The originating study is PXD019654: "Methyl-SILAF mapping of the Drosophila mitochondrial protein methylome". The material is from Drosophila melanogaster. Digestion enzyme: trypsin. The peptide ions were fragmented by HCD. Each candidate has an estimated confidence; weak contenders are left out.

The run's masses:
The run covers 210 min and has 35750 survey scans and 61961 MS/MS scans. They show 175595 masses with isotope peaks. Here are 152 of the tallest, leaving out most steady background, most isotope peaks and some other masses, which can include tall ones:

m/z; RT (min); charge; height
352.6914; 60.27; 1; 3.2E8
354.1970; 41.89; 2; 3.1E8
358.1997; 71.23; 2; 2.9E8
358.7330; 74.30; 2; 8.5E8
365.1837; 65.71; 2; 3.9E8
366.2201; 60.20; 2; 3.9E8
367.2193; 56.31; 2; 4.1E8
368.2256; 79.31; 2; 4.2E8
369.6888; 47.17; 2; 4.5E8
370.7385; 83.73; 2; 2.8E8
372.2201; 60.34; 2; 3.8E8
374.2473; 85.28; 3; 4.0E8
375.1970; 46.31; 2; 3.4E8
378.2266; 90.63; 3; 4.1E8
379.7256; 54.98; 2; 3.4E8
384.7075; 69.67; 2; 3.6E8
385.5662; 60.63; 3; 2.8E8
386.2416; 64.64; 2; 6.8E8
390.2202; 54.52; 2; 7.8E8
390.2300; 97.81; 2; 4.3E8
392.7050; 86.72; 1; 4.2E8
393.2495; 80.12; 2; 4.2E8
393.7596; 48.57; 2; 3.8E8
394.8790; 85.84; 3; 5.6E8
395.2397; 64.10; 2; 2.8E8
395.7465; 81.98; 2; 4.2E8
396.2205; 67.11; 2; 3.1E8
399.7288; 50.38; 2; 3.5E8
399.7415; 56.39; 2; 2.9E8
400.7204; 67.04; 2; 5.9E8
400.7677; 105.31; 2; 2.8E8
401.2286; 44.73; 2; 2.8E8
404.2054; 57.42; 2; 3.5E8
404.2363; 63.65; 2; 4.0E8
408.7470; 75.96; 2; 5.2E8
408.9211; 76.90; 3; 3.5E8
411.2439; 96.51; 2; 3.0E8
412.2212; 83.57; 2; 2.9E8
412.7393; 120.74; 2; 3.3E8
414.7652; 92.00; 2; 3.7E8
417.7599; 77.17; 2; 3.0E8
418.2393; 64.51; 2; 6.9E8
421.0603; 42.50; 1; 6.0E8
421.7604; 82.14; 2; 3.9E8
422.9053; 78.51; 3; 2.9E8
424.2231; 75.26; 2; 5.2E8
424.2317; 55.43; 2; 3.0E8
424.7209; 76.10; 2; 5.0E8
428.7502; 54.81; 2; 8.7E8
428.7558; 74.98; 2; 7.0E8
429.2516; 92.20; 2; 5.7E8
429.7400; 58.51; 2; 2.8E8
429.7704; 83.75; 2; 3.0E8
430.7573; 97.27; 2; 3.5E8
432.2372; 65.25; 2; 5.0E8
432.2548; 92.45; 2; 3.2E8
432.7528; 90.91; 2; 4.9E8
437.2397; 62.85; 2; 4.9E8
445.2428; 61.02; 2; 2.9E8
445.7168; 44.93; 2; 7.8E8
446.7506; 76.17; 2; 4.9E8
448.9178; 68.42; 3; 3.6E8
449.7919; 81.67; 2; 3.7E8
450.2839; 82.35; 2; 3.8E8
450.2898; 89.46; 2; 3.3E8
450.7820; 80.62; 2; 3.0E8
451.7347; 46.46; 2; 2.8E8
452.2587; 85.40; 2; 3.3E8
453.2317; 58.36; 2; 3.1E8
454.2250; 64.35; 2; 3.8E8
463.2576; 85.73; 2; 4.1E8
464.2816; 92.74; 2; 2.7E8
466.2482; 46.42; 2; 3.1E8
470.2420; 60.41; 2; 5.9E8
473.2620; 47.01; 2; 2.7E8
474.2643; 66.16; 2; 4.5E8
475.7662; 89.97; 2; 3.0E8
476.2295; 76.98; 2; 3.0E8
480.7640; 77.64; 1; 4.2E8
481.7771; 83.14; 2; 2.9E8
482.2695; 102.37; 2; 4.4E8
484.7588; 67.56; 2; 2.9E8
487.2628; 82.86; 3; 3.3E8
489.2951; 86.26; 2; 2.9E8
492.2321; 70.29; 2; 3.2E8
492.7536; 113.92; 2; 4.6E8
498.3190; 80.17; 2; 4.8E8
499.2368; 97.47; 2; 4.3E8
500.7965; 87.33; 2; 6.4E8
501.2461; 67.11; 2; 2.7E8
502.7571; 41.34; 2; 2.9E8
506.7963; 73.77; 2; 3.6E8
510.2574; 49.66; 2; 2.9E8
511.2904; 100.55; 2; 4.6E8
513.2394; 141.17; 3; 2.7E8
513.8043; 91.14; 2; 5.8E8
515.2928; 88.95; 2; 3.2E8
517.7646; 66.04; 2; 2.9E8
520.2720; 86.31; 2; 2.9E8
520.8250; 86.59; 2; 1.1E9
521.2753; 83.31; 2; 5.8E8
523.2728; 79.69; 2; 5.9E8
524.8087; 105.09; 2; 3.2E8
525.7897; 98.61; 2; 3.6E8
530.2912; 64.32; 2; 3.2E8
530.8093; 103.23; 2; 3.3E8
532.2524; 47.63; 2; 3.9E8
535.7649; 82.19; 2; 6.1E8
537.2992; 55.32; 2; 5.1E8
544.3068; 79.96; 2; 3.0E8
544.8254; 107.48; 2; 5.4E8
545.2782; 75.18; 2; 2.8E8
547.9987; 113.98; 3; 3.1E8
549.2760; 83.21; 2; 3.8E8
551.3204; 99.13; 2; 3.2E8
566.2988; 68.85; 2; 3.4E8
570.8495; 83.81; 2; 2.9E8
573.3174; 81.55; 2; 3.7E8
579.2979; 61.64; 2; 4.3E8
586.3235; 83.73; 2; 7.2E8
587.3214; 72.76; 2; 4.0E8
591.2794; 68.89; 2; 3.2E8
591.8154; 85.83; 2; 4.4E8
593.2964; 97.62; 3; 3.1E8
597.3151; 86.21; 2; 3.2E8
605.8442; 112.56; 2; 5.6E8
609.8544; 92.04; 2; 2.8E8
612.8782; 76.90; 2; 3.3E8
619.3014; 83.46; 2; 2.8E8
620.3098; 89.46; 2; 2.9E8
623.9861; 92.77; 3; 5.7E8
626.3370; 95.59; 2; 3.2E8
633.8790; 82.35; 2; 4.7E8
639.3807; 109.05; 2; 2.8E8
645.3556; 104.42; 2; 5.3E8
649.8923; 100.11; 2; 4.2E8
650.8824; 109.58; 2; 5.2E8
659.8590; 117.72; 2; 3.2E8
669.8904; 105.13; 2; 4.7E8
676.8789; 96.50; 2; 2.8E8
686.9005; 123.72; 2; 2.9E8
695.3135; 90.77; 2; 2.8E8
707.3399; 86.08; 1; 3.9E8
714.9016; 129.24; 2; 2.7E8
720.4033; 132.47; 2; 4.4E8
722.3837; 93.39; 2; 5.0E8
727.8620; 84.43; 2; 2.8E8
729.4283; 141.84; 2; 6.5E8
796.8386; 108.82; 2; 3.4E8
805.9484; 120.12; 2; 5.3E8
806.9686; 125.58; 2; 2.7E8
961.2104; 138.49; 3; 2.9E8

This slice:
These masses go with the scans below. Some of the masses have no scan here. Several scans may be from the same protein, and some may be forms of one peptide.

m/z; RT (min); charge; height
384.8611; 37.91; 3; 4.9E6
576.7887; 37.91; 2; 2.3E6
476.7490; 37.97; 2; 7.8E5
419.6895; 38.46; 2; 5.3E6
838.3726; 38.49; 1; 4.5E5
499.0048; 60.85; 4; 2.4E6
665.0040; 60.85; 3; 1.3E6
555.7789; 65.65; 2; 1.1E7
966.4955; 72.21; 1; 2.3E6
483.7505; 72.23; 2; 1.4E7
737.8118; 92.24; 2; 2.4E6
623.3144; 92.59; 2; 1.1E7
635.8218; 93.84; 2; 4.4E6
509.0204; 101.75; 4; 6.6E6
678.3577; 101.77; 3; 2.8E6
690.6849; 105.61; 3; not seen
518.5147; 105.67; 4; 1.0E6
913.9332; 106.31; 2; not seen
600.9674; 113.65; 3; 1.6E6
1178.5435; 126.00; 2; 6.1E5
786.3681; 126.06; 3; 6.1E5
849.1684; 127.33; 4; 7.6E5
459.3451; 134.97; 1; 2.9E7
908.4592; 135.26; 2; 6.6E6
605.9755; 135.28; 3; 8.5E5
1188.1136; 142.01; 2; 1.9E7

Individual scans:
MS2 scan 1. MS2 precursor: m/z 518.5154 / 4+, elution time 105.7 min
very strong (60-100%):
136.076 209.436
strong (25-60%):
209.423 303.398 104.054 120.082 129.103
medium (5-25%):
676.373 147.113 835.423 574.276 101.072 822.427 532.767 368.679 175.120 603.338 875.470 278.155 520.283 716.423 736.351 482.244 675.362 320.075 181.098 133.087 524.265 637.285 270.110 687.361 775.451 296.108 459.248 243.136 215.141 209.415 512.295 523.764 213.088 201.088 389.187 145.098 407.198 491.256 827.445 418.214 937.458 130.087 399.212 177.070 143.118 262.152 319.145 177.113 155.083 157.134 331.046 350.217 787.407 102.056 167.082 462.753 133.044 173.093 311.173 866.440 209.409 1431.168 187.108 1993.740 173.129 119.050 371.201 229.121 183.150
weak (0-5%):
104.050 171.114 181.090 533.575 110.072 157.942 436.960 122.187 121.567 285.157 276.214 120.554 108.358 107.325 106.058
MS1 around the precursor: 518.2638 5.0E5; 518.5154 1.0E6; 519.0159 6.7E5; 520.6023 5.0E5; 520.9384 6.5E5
Top hit: NRHNDVVQTMAQGVIEMK at M+1
Confidence: very high
Ion assignments: imm(Q) (101.072), imm(E) (102.056), imm(M) (104.054), imm(H) (110.072), y1-H2O (129.103), y1-NH3 (130.087), y1 (147.113), y2 (278.155), int QGV (285.157), b5²⁺ (319.145), b6²⁺ (368.679), y3-H2O (389.187), y3 (407.198), b7²⁺ (418.214), b8²⁺ (482.244), y4 (520.283), b9-H2O²⁺ (523.764), b9-H2O²⁺+i (524.265), b9²⁺ (532.767), b5 (637.285), y6 (676.373), b6 (736.351), y7-NH3 (787.407), b7 (835.423), y8 (875.470)

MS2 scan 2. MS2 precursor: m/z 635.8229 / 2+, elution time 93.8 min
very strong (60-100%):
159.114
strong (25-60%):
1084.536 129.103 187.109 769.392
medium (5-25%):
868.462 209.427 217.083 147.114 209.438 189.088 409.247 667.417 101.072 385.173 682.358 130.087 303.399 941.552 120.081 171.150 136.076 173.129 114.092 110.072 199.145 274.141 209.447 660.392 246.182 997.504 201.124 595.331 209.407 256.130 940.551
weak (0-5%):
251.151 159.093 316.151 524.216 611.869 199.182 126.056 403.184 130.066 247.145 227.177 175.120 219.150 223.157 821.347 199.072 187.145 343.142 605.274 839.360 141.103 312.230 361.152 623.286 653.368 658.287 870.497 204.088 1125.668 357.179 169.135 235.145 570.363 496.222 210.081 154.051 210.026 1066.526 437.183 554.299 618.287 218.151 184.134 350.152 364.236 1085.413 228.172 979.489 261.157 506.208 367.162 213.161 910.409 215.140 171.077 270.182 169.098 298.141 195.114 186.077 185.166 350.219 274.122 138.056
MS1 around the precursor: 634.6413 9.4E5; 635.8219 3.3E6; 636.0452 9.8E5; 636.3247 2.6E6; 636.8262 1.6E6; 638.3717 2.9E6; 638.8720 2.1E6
Top hit: SVSEVSSWYVK
Confidence: very high
Ion assignments: y1-H2O (129.103), y1-NH3 (130.087), imm(Y) (136.076), y1 (147.114), imm(W) (159.093), a2 (159.114), b2-H2O (169.098), b2 (187.109), int SE-CO (189.088), int SE-H2O (199.072), int SE (217.083), y2-H2O (228.172), y2 (246.182), b3-H2O (256.130), int SW (274.122), b3 (274.141), int VSE-H2O (298.141), int VSE (316.151), int SSW-H2O (343.142), int WY (350.152), int SSW (361.152), b4-H2O (385.173), b4 (403.184), y3 (409.247), int SWY (437.183), int SSWY (524.216), y4 (595.331), y5 (682.358), y6 (769.392), y7 (868.462), y8-H2O (979.489), y8 (997.504), y9-H2O (1066.526), y9 (1084.536)

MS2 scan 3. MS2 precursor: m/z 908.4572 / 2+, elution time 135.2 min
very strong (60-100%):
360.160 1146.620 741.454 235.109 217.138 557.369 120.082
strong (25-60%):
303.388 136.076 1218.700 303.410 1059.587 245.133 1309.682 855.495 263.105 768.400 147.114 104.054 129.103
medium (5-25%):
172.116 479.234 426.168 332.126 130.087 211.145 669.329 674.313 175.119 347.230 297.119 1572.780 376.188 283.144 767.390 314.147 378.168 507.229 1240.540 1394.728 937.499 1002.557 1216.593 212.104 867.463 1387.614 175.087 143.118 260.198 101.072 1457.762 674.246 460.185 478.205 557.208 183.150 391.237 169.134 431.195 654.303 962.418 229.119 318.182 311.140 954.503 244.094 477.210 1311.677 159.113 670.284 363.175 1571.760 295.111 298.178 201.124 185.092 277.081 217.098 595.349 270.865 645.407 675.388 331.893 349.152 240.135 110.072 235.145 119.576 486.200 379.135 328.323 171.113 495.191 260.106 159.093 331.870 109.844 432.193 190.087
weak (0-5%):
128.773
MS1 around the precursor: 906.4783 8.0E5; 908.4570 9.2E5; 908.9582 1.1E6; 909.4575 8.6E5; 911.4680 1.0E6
Top hit: MLDFYSGFNPSPLSIK
Confidence: very high
Ion assignments: imm(M) (104.054), imm(F) (120.082), y1-H2O (129.103), y1-NH3 (130.087), imm(Y) (136.076), y1 (147.114), int PL-CO (183.150), int PS (185.092), int LS (201.124), int PL (211.145), int NP (212.104), a2 (217.138), int LD (229.119), int DF-CO (235.109), b2 (245.133), y2 (260.198), int DF (263.105), int FY-CO (283.144), int SPL (298.178), int FY (311.140), y3 (347.230), b3 (360.160), int LDF (376.188), int DFY (426.168), a4 (479.234), b4 (507.229), y5 (557.369), int PSPLSI (595.349), y7 (741.454), y8 (855.495), y9 (1002.557), y10 (1059.587), y11 (1146.620), y12 (1309.682)

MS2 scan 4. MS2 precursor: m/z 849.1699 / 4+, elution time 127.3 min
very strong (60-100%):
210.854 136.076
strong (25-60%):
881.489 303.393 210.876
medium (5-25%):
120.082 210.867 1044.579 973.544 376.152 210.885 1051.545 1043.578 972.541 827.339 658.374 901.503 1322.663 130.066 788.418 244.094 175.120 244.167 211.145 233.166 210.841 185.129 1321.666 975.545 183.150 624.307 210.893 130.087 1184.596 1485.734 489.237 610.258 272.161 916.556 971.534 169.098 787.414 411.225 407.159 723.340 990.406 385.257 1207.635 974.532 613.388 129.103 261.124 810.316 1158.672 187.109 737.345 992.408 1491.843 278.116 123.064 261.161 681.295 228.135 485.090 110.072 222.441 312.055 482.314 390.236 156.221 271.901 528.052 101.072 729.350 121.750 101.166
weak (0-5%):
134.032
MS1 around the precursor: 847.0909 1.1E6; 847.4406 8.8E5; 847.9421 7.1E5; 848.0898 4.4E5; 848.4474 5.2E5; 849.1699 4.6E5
Top hit: FLC(+57.02)DQYYLTSPALEIQQHSSEPGDNLPIR at M+2
Confidence: high
Ion assignments: imm(Q) (101.072), imm(H) (110.072), imm(F) (120.082), imm(Y) (136.076), y1 (175.120), a2 (233.166), b2 (261.161), y3 (385.257), int DQY (407.159), int PALE (411.225), b6-NH3 (810.316), b6 (827.339), y8 (881.489), b7 (990.406), y11 (1184.596), y12 (1321.666), y12+i (1322.663)

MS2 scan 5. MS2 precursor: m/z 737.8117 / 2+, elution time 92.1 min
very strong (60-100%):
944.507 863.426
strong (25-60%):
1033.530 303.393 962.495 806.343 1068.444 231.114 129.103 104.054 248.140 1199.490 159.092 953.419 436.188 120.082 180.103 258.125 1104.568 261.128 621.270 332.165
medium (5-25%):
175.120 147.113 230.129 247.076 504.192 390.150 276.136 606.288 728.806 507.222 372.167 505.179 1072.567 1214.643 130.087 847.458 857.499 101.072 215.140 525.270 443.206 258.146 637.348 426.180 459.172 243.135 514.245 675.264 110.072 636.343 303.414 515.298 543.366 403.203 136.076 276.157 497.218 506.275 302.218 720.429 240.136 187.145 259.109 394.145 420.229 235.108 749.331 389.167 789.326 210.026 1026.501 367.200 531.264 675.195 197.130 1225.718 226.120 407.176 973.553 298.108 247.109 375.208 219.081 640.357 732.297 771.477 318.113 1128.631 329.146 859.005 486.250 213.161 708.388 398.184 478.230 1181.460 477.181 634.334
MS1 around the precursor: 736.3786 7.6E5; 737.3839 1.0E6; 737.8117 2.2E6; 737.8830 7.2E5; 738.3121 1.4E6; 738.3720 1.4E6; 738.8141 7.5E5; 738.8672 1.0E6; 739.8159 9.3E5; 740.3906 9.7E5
Top hit: QFMDFGQNAC(+57.02)EK
Confidence: very high
Ion assignments: a1 (101.072), imm(M) (104.054), imm(F) (120.082), y1-H2O (129.103), y1-NH3 (130.087), y1 (147.113), a2 (248.140), b2-H2O (258.125), y2-H2O (258.146), b2-NH3 (259.109), b2 (276.136), y2 (276.157), b3-H2O (389.167), b3-NH3 (390.150), int FMD (394.145), b3 (407.176), y3 (436.188), b4-H2O (504.192), b4-NH3 (505.179), y4 (507.222), y5 (621.270), prec-H2O²⁺ (728.806), y6-NH3 (732.297), y6 (749.331), y7-NH3 (789.326), y7 (806.343), y8 (953.419), y9 (1068.444), b10-H2O (1181.460), y10 (1199.490)
Another precursor seems to contribute: ANWAAVGSLSTNER (2+, m/z 738.37): y1 (175.120), b3 (372.167), b4 (443.206), b5 (514.245), y5 (606.288), y8 (863.426), y9 (962.495), y10 (1033.530), y11 (1104.568)

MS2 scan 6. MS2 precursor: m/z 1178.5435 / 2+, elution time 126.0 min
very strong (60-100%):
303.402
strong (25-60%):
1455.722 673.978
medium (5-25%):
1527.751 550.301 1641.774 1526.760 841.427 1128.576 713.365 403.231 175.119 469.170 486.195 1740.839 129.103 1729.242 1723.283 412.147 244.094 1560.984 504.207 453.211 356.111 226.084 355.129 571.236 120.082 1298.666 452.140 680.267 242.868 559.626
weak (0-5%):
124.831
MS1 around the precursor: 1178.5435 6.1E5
Top hit: ENEGGQVDAPTESSIQYFLDR at M+1
Confidence: high
Not ruled out: ENEGGQ(+0.98)VDAPTESSIQYFLDR, very low
The 1 Da shift has two readings: isotope or deamidation.
Ion assignments, assuming the first: imm(F) (120.082), y1 (175.119), b2-H2O (226.084), b2 (244.094), b3-H2O (355.129), b3-NH3 (356.111), y3 (403.231), b4-H2O (412.147), b5-H2O (469.170), y4 (550.301), y5 (713.365), y6 (841.427), y9 (1128.576), y12 (1455.722), y13 (1526.760), y13+i (1527.751), y14 (1641.774), y15 (1740.839)

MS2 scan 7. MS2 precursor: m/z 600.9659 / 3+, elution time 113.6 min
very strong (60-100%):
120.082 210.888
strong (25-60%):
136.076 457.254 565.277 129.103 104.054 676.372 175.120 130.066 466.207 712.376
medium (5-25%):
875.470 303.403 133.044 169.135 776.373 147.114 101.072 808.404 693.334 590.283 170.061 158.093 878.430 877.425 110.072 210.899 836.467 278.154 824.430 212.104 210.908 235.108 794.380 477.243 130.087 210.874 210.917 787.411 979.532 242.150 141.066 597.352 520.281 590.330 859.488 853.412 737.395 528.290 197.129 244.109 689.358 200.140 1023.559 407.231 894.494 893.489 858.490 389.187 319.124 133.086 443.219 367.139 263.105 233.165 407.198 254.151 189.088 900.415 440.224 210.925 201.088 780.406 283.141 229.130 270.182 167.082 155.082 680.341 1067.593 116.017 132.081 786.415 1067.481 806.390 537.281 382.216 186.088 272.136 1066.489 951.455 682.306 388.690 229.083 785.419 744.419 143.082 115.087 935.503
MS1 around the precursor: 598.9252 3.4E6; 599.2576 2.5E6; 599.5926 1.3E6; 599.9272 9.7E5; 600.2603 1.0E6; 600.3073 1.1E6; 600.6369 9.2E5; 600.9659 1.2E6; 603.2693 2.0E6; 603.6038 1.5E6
Top hit: HNDVVQTMAQGVIEMK at M+1
Confidence: very high
Ion assignments: imm(Q) (101.072), imm(M) (104.054), imm(H) (110.072), y1-H2O (129.103), y1-NH3 (130.087), y1 (147.114), int GVI (270.182), y2 (278.154), b5²⁺ (283.141), b3 (367.139), b7-H2O²⁺ (388.690), y3-H2O (389.187), y3 (407.198), b4 (466.207), y4 (520.281), a5 (537.281), b5 (565.277), y6 (676.372), b6 (693.334), b7-H2O (776.373), y7-H2O (786.415), y7-NH3 (787.411), b7 (794.380), y8 (875.470)

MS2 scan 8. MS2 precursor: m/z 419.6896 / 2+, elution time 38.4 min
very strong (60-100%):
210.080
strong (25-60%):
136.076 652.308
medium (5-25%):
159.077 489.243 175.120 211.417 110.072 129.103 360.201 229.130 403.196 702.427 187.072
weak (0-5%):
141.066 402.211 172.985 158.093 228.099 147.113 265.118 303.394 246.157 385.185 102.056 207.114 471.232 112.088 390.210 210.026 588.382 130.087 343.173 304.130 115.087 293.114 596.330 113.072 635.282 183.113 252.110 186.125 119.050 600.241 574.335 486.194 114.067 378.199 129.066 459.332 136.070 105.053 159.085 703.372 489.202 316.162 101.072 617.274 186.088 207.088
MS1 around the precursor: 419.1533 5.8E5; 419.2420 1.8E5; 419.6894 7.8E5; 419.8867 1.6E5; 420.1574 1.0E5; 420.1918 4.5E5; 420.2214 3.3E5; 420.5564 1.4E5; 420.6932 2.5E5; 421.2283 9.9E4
Top hit: DAYENAR
Confidence: very high
Ion assignments: imm(E) (102.056), imm(R-NH3) (112.088), imm(Y) (136.076), y1-NH3 (158.093), a2 (159.077), y1 (175.120), int NA (186.088), b2 (187.072), y2-NH3 (229.130), y2 (246.157), int YE-CO (265.118), int YE (293.114), y3-NH3 (343.173), y3 (360.201), y4-H2O (471.232), y4 (489.243), y5-NH3 (635.282), y5 (652.308)

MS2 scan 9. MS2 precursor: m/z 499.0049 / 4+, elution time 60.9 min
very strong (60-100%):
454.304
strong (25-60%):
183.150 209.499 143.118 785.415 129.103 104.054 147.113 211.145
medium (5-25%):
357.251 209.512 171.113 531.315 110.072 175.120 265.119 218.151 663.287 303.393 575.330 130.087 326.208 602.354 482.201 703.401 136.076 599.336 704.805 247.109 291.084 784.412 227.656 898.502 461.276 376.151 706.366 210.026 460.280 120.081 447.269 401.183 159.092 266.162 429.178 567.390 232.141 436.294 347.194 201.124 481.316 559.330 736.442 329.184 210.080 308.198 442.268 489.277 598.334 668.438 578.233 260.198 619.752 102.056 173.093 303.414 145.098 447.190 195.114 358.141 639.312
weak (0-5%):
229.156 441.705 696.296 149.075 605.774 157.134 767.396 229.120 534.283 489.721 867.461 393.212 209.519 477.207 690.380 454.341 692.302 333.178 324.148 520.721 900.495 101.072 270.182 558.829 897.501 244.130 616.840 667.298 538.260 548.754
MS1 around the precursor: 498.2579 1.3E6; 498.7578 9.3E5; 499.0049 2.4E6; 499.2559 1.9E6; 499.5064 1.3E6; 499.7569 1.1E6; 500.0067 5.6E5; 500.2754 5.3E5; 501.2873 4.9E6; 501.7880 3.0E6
Top hit: AVVEHHGHDNNDTLPPLK
Confidence: very high
Ion assignments: imm(E) (102.056), imm(H) (110.072), y1-H2O (129.103), y1-NH3 (130.087), a2 (143.118), y1 (147.113), b2 (171.113), y4²⁺ (227.656), y2 (260.198), b3 (270.182), int LPP (308.198), y6-NH3²⁺ (326.208), y3 (357.251), y4-H2O (436.294), y4 (454.304), b10²⁺ (548.754), y5 (567.390), b11²⁺ (605.774), b12²⁺ (663.287), y6 (668.438), b13-H2O²⁺ (704.805), y8 (897.501)

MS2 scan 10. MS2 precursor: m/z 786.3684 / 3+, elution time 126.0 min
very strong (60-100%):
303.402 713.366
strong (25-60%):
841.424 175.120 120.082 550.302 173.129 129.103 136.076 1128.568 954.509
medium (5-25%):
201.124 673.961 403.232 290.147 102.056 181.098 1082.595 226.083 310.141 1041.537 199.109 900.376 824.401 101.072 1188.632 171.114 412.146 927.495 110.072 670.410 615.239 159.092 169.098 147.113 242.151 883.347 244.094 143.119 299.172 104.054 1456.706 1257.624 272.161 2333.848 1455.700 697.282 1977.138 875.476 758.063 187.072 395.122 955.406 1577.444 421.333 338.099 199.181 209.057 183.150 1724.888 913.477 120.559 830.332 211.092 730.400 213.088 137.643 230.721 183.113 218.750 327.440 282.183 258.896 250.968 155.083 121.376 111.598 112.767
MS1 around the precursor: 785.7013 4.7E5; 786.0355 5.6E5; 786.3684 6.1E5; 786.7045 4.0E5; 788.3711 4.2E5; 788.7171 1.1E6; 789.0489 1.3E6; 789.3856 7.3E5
Top hit: ENEGGQVDAPTESSIQYFLDR at M+2
Confidence: very high
Ion assignments: imm(Q) (101.072), a1 (102.056), imm(F) (120.082), imm(Y) (136.076), int AP (169.098), int PT-CO (171.114), int SI-CO (173.129), y1 (175.120), int PT-H2O (181.098), int SI-H2O (183.113), int EG (187.072), int PT (199.109), int SI (201.124), b2-H2O (226.083), int IQ (242.151), b2 (244.094), y2 (290.147), y3 (403.232), b4-H2O (412.146), y4 (550.302), b6 (615.239), b7-NH3 (697.282), y5 (713.366), y6-NH3 (824.401), y6 (841.424), b9-NH3 (883.347), b9 (900.376), y7 (954.509), y8 (1041.537), y9 (1128.568), y10 (1257.624)

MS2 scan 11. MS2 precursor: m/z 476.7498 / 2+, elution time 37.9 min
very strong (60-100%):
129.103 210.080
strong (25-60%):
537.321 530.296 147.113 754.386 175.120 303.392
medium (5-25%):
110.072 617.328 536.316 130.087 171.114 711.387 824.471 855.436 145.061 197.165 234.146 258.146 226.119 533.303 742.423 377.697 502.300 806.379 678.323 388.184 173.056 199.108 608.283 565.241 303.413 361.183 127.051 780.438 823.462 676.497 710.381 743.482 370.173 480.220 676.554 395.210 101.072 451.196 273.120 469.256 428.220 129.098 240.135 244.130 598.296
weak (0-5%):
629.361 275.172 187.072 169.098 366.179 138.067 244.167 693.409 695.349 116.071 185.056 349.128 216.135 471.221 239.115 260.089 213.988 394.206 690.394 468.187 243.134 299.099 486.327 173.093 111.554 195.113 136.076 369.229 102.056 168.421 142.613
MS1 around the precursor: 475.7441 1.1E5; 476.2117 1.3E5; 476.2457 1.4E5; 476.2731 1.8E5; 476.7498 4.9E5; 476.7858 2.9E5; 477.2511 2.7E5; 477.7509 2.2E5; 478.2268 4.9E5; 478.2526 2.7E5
Top hit: PTHDNLQK
Confidence: very high
Ion assignments: imm(Q) (101.072), imm(H) (110.072), y1-H2O (129.103), y1-NH3 (130.087), y1 (147.113), a2 (171.114), b2 (199.108), y2-NH3 (258.146), y2 (275.172), y6²⁺ (377.697), y7²⁺ (428.220), b4 (451.196), int THDN (468.187), int DNLQ (471.221), int HDNL (480.220), y4 (502.300), b5 (565.241), y5 (617.328), b6 (678.323), y6 (754.386), b7 (806.379), y7 (855.436)

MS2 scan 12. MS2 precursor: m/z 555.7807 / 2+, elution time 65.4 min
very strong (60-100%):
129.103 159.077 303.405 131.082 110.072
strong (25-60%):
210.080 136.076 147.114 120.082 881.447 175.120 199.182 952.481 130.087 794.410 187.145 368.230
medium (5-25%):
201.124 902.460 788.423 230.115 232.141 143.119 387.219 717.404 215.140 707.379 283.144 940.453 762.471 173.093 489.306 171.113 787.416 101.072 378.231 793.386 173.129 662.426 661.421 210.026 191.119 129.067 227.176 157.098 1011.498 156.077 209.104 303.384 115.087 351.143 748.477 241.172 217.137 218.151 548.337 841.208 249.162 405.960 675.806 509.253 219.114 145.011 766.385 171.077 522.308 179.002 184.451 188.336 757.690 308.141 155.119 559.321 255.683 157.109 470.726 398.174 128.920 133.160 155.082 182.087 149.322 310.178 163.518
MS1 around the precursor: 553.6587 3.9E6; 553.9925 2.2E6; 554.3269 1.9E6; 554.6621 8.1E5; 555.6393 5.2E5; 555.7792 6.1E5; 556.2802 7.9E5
Top hit: SAASSSMASLAK
Confidence: very high
Ion assignments: y1-H2O (129.103), y1-NH3 (130.087), a2 (131.082), y1 (147.114), b2 (159.077), y2-NH3 (201.124), y2 (218.151), b3 (230.115), y5 (489.306), y7 (707.379), y8 (794.410), y9 (881.447), y10 (952.481)

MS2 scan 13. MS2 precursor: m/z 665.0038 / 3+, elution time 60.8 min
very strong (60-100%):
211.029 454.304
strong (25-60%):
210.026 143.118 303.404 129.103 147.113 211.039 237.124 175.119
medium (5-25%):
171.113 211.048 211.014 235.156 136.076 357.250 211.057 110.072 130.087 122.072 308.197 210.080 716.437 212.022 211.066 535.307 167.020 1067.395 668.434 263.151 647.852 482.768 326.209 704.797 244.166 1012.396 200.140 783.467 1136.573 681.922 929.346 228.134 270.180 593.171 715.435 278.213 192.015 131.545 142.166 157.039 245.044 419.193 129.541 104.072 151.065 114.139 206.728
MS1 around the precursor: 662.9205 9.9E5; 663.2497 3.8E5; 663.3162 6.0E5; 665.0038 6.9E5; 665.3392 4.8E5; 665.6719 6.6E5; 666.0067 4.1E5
Same neutral mass as scan 9, in a different charge state and at about the same time. Recurring here: scan 9's b2, b3, y1, y3, y4 and y6.
Top hit: AVVEHHGHDNNDTLPPLK
Confidence: high
Ion assignments: imm(H) (110.072), y1-H2O (129.103), y1-NH3 (130.087), a2 (143.118), y1 (147.113), b2 (171.113), b3 (270.180), int LPP (308.197), y6-NH3²⁺ (326.209), y3 (357.250), y4 (454.304), y6 (668.434), b13-H2O²⁺ (704.797), y7 (783.467)

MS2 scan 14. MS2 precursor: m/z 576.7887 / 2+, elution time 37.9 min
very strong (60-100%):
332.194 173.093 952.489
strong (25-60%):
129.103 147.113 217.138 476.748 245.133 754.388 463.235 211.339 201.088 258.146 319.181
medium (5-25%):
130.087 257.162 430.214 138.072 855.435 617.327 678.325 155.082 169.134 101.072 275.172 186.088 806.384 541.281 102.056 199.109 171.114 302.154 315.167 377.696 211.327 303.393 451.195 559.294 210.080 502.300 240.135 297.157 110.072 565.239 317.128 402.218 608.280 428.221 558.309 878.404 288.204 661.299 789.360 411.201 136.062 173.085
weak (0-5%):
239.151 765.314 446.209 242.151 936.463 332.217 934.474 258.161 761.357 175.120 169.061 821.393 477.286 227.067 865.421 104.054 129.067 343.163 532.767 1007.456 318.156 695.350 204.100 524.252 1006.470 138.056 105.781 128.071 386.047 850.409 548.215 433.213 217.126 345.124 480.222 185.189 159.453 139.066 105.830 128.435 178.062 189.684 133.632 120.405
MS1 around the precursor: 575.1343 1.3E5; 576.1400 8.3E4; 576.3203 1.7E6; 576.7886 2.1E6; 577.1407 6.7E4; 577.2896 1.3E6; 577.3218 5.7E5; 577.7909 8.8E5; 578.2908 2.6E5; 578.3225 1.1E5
Against scan 11, this peptide measures about 200.08 Da heavier. Shared peaks include that scan's y1, y2, y4, y5, y6, y6²⁺, y7 and y7²⁺. Moved by the same mass: that scan's b5 to 765.314 (b7 here), b6 to 878.404 (b8 here), b7 to 1006.470 (b9 here).
Top hit: AEPTHDNLQK
Confidence: very high
Ion assignments: imm(Q) (101.072), imm(E) (102.056), imm(H) (110.072), y1-H2O (129.103), y1-NH3 (130.087), y1 (147.113), a2 (173.093), b2 (201.088), y2-H2O (257.162), y2-NH3 (258.146), y2 (275.172), int DNL (343.163), y6²⁺ (377.696), y7²⁺ (428.221), int PTHD (451.195), y8²⁺ (476.748), int HDNL (480.222), y4 (502.300), int PTHDN (565.239), y5 (617.327), int PTHDNL (678.325), y6 (754.388), b7 (765.314), a8 (850.409), y7 (855.435), b8 (878.404), y8-H2O (934.474), y8 (952.489), b9 (1006.470)

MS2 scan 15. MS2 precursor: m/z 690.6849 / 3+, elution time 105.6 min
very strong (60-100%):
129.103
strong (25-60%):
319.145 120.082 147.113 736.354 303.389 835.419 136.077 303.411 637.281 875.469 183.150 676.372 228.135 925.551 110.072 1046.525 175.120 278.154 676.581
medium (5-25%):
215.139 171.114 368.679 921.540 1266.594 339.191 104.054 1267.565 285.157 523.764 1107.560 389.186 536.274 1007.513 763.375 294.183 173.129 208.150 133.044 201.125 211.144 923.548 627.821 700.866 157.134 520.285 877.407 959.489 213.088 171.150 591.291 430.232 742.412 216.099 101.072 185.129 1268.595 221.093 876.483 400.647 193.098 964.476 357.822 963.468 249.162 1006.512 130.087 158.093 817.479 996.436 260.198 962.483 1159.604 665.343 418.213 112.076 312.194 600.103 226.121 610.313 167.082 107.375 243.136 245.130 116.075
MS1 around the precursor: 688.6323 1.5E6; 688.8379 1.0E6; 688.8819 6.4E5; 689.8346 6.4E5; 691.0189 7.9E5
Top hit: NRHNDVVQTMAQGVIEMK
Confidence: very high
Ion assignments: imm(Q) (101.072), imm(M) (104.054), imm(H) (110.072), y1-H2O (129.103), y1-NH3 (130.087), y1 (147.113), y2 (278.154), int QGV (285.157), b5²⁺ (319.145), b6²⁺ (368.679), y3-H2O (389.186), b7²⁺ (418.213), y4 (520.285), b9-H2O²⁺ (523.764), b5 (637.281), y6 (676.372), b6 (736.354), b7 (835.419), y8 (875.469), y9 (1006.512), b9-H2O (1046.525), y10 (1107.560), b11 (1266.594)

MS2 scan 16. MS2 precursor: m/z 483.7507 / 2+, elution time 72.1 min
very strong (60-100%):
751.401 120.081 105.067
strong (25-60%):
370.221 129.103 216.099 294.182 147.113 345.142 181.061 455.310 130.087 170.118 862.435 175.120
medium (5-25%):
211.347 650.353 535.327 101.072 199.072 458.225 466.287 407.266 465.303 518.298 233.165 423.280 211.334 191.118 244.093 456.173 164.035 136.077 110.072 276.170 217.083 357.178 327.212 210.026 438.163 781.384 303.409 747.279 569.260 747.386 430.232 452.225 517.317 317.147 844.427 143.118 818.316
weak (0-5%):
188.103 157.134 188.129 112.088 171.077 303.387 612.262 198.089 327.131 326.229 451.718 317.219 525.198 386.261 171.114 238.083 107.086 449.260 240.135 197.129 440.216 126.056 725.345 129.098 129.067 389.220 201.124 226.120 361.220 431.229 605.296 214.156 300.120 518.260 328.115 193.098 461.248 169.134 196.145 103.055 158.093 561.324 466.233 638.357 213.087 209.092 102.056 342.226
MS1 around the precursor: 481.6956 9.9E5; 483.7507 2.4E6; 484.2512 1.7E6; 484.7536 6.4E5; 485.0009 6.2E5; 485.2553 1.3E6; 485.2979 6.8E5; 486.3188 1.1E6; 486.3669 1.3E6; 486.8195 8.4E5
Top hit: SQTDQLFK
Confidence: very high
Ion assignments: imm(Q) (101.072), imm(F) (120.081), y1-H2O (129.103), y1-NH3 (130.087), y1 (147.113), a2 (188.103), b2-H2O (198.089), b2-NH3 (199.072), b2 (216.099), y2-H2O (276.170), y2 (294.182), b3-NH3 (300.120), b3 (317.147), int QTD-H2O (327.131), int QTD (345.142), int DQL (357.178), int QLF (389.220), y3 (407.266), y7-H2O²⁺ (431.229), int TDQL (458.225), y4-H2O (517.317), y4-NH3 (518.298), y4 (535.327), y5 (650.353), y6 (751.401), y7-NH3 (862.435)

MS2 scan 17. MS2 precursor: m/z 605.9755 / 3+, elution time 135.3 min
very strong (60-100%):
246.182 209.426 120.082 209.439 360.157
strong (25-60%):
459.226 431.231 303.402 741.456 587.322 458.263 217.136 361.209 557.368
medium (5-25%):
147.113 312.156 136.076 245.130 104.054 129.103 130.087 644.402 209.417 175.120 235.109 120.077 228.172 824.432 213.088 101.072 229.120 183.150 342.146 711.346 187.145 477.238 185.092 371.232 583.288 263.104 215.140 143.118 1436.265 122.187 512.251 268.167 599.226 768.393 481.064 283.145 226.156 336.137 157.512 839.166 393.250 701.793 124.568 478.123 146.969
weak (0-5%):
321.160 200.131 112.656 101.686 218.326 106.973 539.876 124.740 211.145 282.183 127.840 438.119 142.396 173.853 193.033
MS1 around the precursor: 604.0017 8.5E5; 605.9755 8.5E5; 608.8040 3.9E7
Same neutral mass as scan 3, at another charge and at about the same time. Shared peaks include that scan's b2, b3, y1, y5 and y7.
Top hit: MLDFYSGFNPSPLSIK
Confidence: high
Ion assignments: imm(M) (104.054), imm(F) (120.082), y1-H2O (129.103), y1-NH3 (130.087), imm(Y) (136.076), y1 (147.113), a2 (217.136), b2 (245.130), b3-H2O (342.146), b3 (360.157), y7²⁺ (371.232), y5 (557.368), y6 (644.402), y7 (741.456)

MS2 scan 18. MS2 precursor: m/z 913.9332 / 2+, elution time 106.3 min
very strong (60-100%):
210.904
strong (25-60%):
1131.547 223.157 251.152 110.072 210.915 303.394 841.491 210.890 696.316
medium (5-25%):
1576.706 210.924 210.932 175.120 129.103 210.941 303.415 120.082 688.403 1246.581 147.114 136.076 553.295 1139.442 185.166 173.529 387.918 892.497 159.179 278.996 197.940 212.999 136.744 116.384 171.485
Top hit: HIGC(+57.02)LDPAC(+57.02)DLSDVVR
Confidence: high
Ion assignments: imm(H) (110.072), y1 (175.120), a2 (223.157), b2 (251.152), y6 (688.403), b6 (696.316), y10 (1131.547), y11 (1246.581), y14 (1576.706)

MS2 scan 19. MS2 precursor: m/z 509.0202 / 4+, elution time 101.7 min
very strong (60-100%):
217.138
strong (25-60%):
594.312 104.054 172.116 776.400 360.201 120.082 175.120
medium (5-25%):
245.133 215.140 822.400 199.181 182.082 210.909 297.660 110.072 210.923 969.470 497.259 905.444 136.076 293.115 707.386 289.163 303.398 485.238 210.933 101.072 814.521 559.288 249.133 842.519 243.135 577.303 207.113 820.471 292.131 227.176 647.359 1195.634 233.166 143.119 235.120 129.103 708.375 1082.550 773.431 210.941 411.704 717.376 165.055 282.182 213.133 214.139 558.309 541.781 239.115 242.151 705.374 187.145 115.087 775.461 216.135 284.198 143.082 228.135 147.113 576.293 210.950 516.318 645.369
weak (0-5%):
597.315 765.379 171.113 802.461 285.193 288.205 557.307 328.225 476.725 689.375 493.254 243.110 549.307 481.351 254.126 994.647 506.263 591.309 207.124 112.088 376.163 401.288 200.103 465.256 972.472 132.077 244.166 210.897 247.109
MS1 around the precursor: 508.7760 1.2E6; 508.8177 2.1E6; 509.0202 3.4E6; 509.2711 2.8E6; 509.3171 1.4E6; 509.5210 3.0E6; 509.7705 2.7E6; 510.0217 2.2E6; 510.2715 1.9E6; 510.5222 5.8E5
Top hit: MLINQHTLLFGGNPHAGGR
Confidence: very high
Ion assignments: imm(Q) (101.072), imm(M) (104.054), imm(H) (110.072), imm(R-NH3) (112.088), imm(F) (120.082), y1 (175.120), int TL-CO (187.145), int LI-CO (199.181), int PH-CO (207.124), int TL (215.140), a2 (217.138), int LI (227.176), int IN (228.135), int PH (235.120), int HT (239.115), int NQ (243.110), b2 (245.133), y5²⁺ (249.133), y3 (289.163), y6²⁺ (297.660), int TLL (328.225), y4 (360.201), int FGGN (376.163), y9²⁺ (411.704), y10-NH3²⁺ (476.725), y10²⁺ (485.238), int INQH (493.254), y5 (497.259), y11²⁺ (541.781), y16³⁺ (559.288), y6 (594.312), y14-H2O²⁺ (708.375), y14²⁺ (717.376), y8 (765.379), y9 (822.400), y10 (969.470), y11 (1082.550), y12 (1195.634)

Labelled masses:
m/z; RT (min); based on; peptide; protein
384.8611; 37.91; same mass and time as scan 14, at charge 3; AEPTHDNLQK; Pdk
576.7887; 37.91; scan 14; AEPTHDNLQK; Pdk
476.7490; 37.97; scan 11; PTHDNLQK; Pdk
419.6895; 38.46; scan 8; DAYENAR; Pdk
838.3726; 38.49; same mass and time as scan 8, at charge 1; DAYENAR; Pdk
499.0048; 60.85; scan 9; AVVEHHGHDNNDTLPPLK; Pdk
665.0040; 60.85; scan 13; AVVEHHGHDNNDTLPPLK; Pdk
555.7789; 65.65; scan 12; SAASSSMASLAK; Pdk
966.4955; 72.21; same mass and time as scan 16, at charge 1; SQTDQLFK; Pdk
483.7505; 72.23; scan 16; SQTDQLFK; Pdk
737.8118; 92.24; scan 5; QFMDFGQNAC(+57.02)EK; Pdk
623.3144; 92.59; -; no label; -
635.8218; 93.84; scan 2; SVSEVSSWYVK; Pdk
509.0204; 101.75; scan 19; MLINQHTLLFGGNPHAGGR; Pdk
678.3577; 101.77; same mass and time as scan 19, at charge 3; MLINQHTLLFGGNPHAGGR; Pdk
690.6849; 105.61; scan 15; NRHNDVVQTMAQGVIEMK; Pdk
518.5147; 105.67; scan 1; NRHNDVVQTMAQGVIEMK at M+1; Pdk
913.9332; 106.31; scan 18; HIGC(+57.02)LDPAC(+57.02)DLSDVVR; Pdk
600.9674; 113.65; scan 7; HNDVVQTMAQGVIEMK at M+1; Pdk
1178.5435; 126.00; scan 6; ENEGGQVDAPTESSIQYFLDR at M+1; Pdk
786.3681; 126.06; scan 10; ENEGGQVDAPTESSIQYFLDR at M+2; Pdk
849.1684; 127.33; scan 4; FLC(+57.02)DQYYLTSPALEIQQHSSEPGDNLPIR at M+2; Pdk
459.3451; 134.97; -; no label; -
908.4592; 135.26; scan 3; MLDFYSGFNPSPLSIK; Pdk
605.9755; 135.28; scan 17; MLDFYSGFNPSPLSIK; Pdk
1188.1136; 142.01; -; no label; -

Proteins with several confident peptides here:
- Scans 1, 2, 3, 4, 5, 6, 7, 8, 9, 10, 11, 12, 13, 14, 15, 16, 17, 18 and 19: 15 peptides of [Pyruvate dehydrogenase (acetyl-transferring)] kinase, mitochondrial (Pdk, P91622). These scans cover residues 9-48, 81-91, 102-111, 121-159, 169-239, 261-278 and 302-309 of its 413 residues.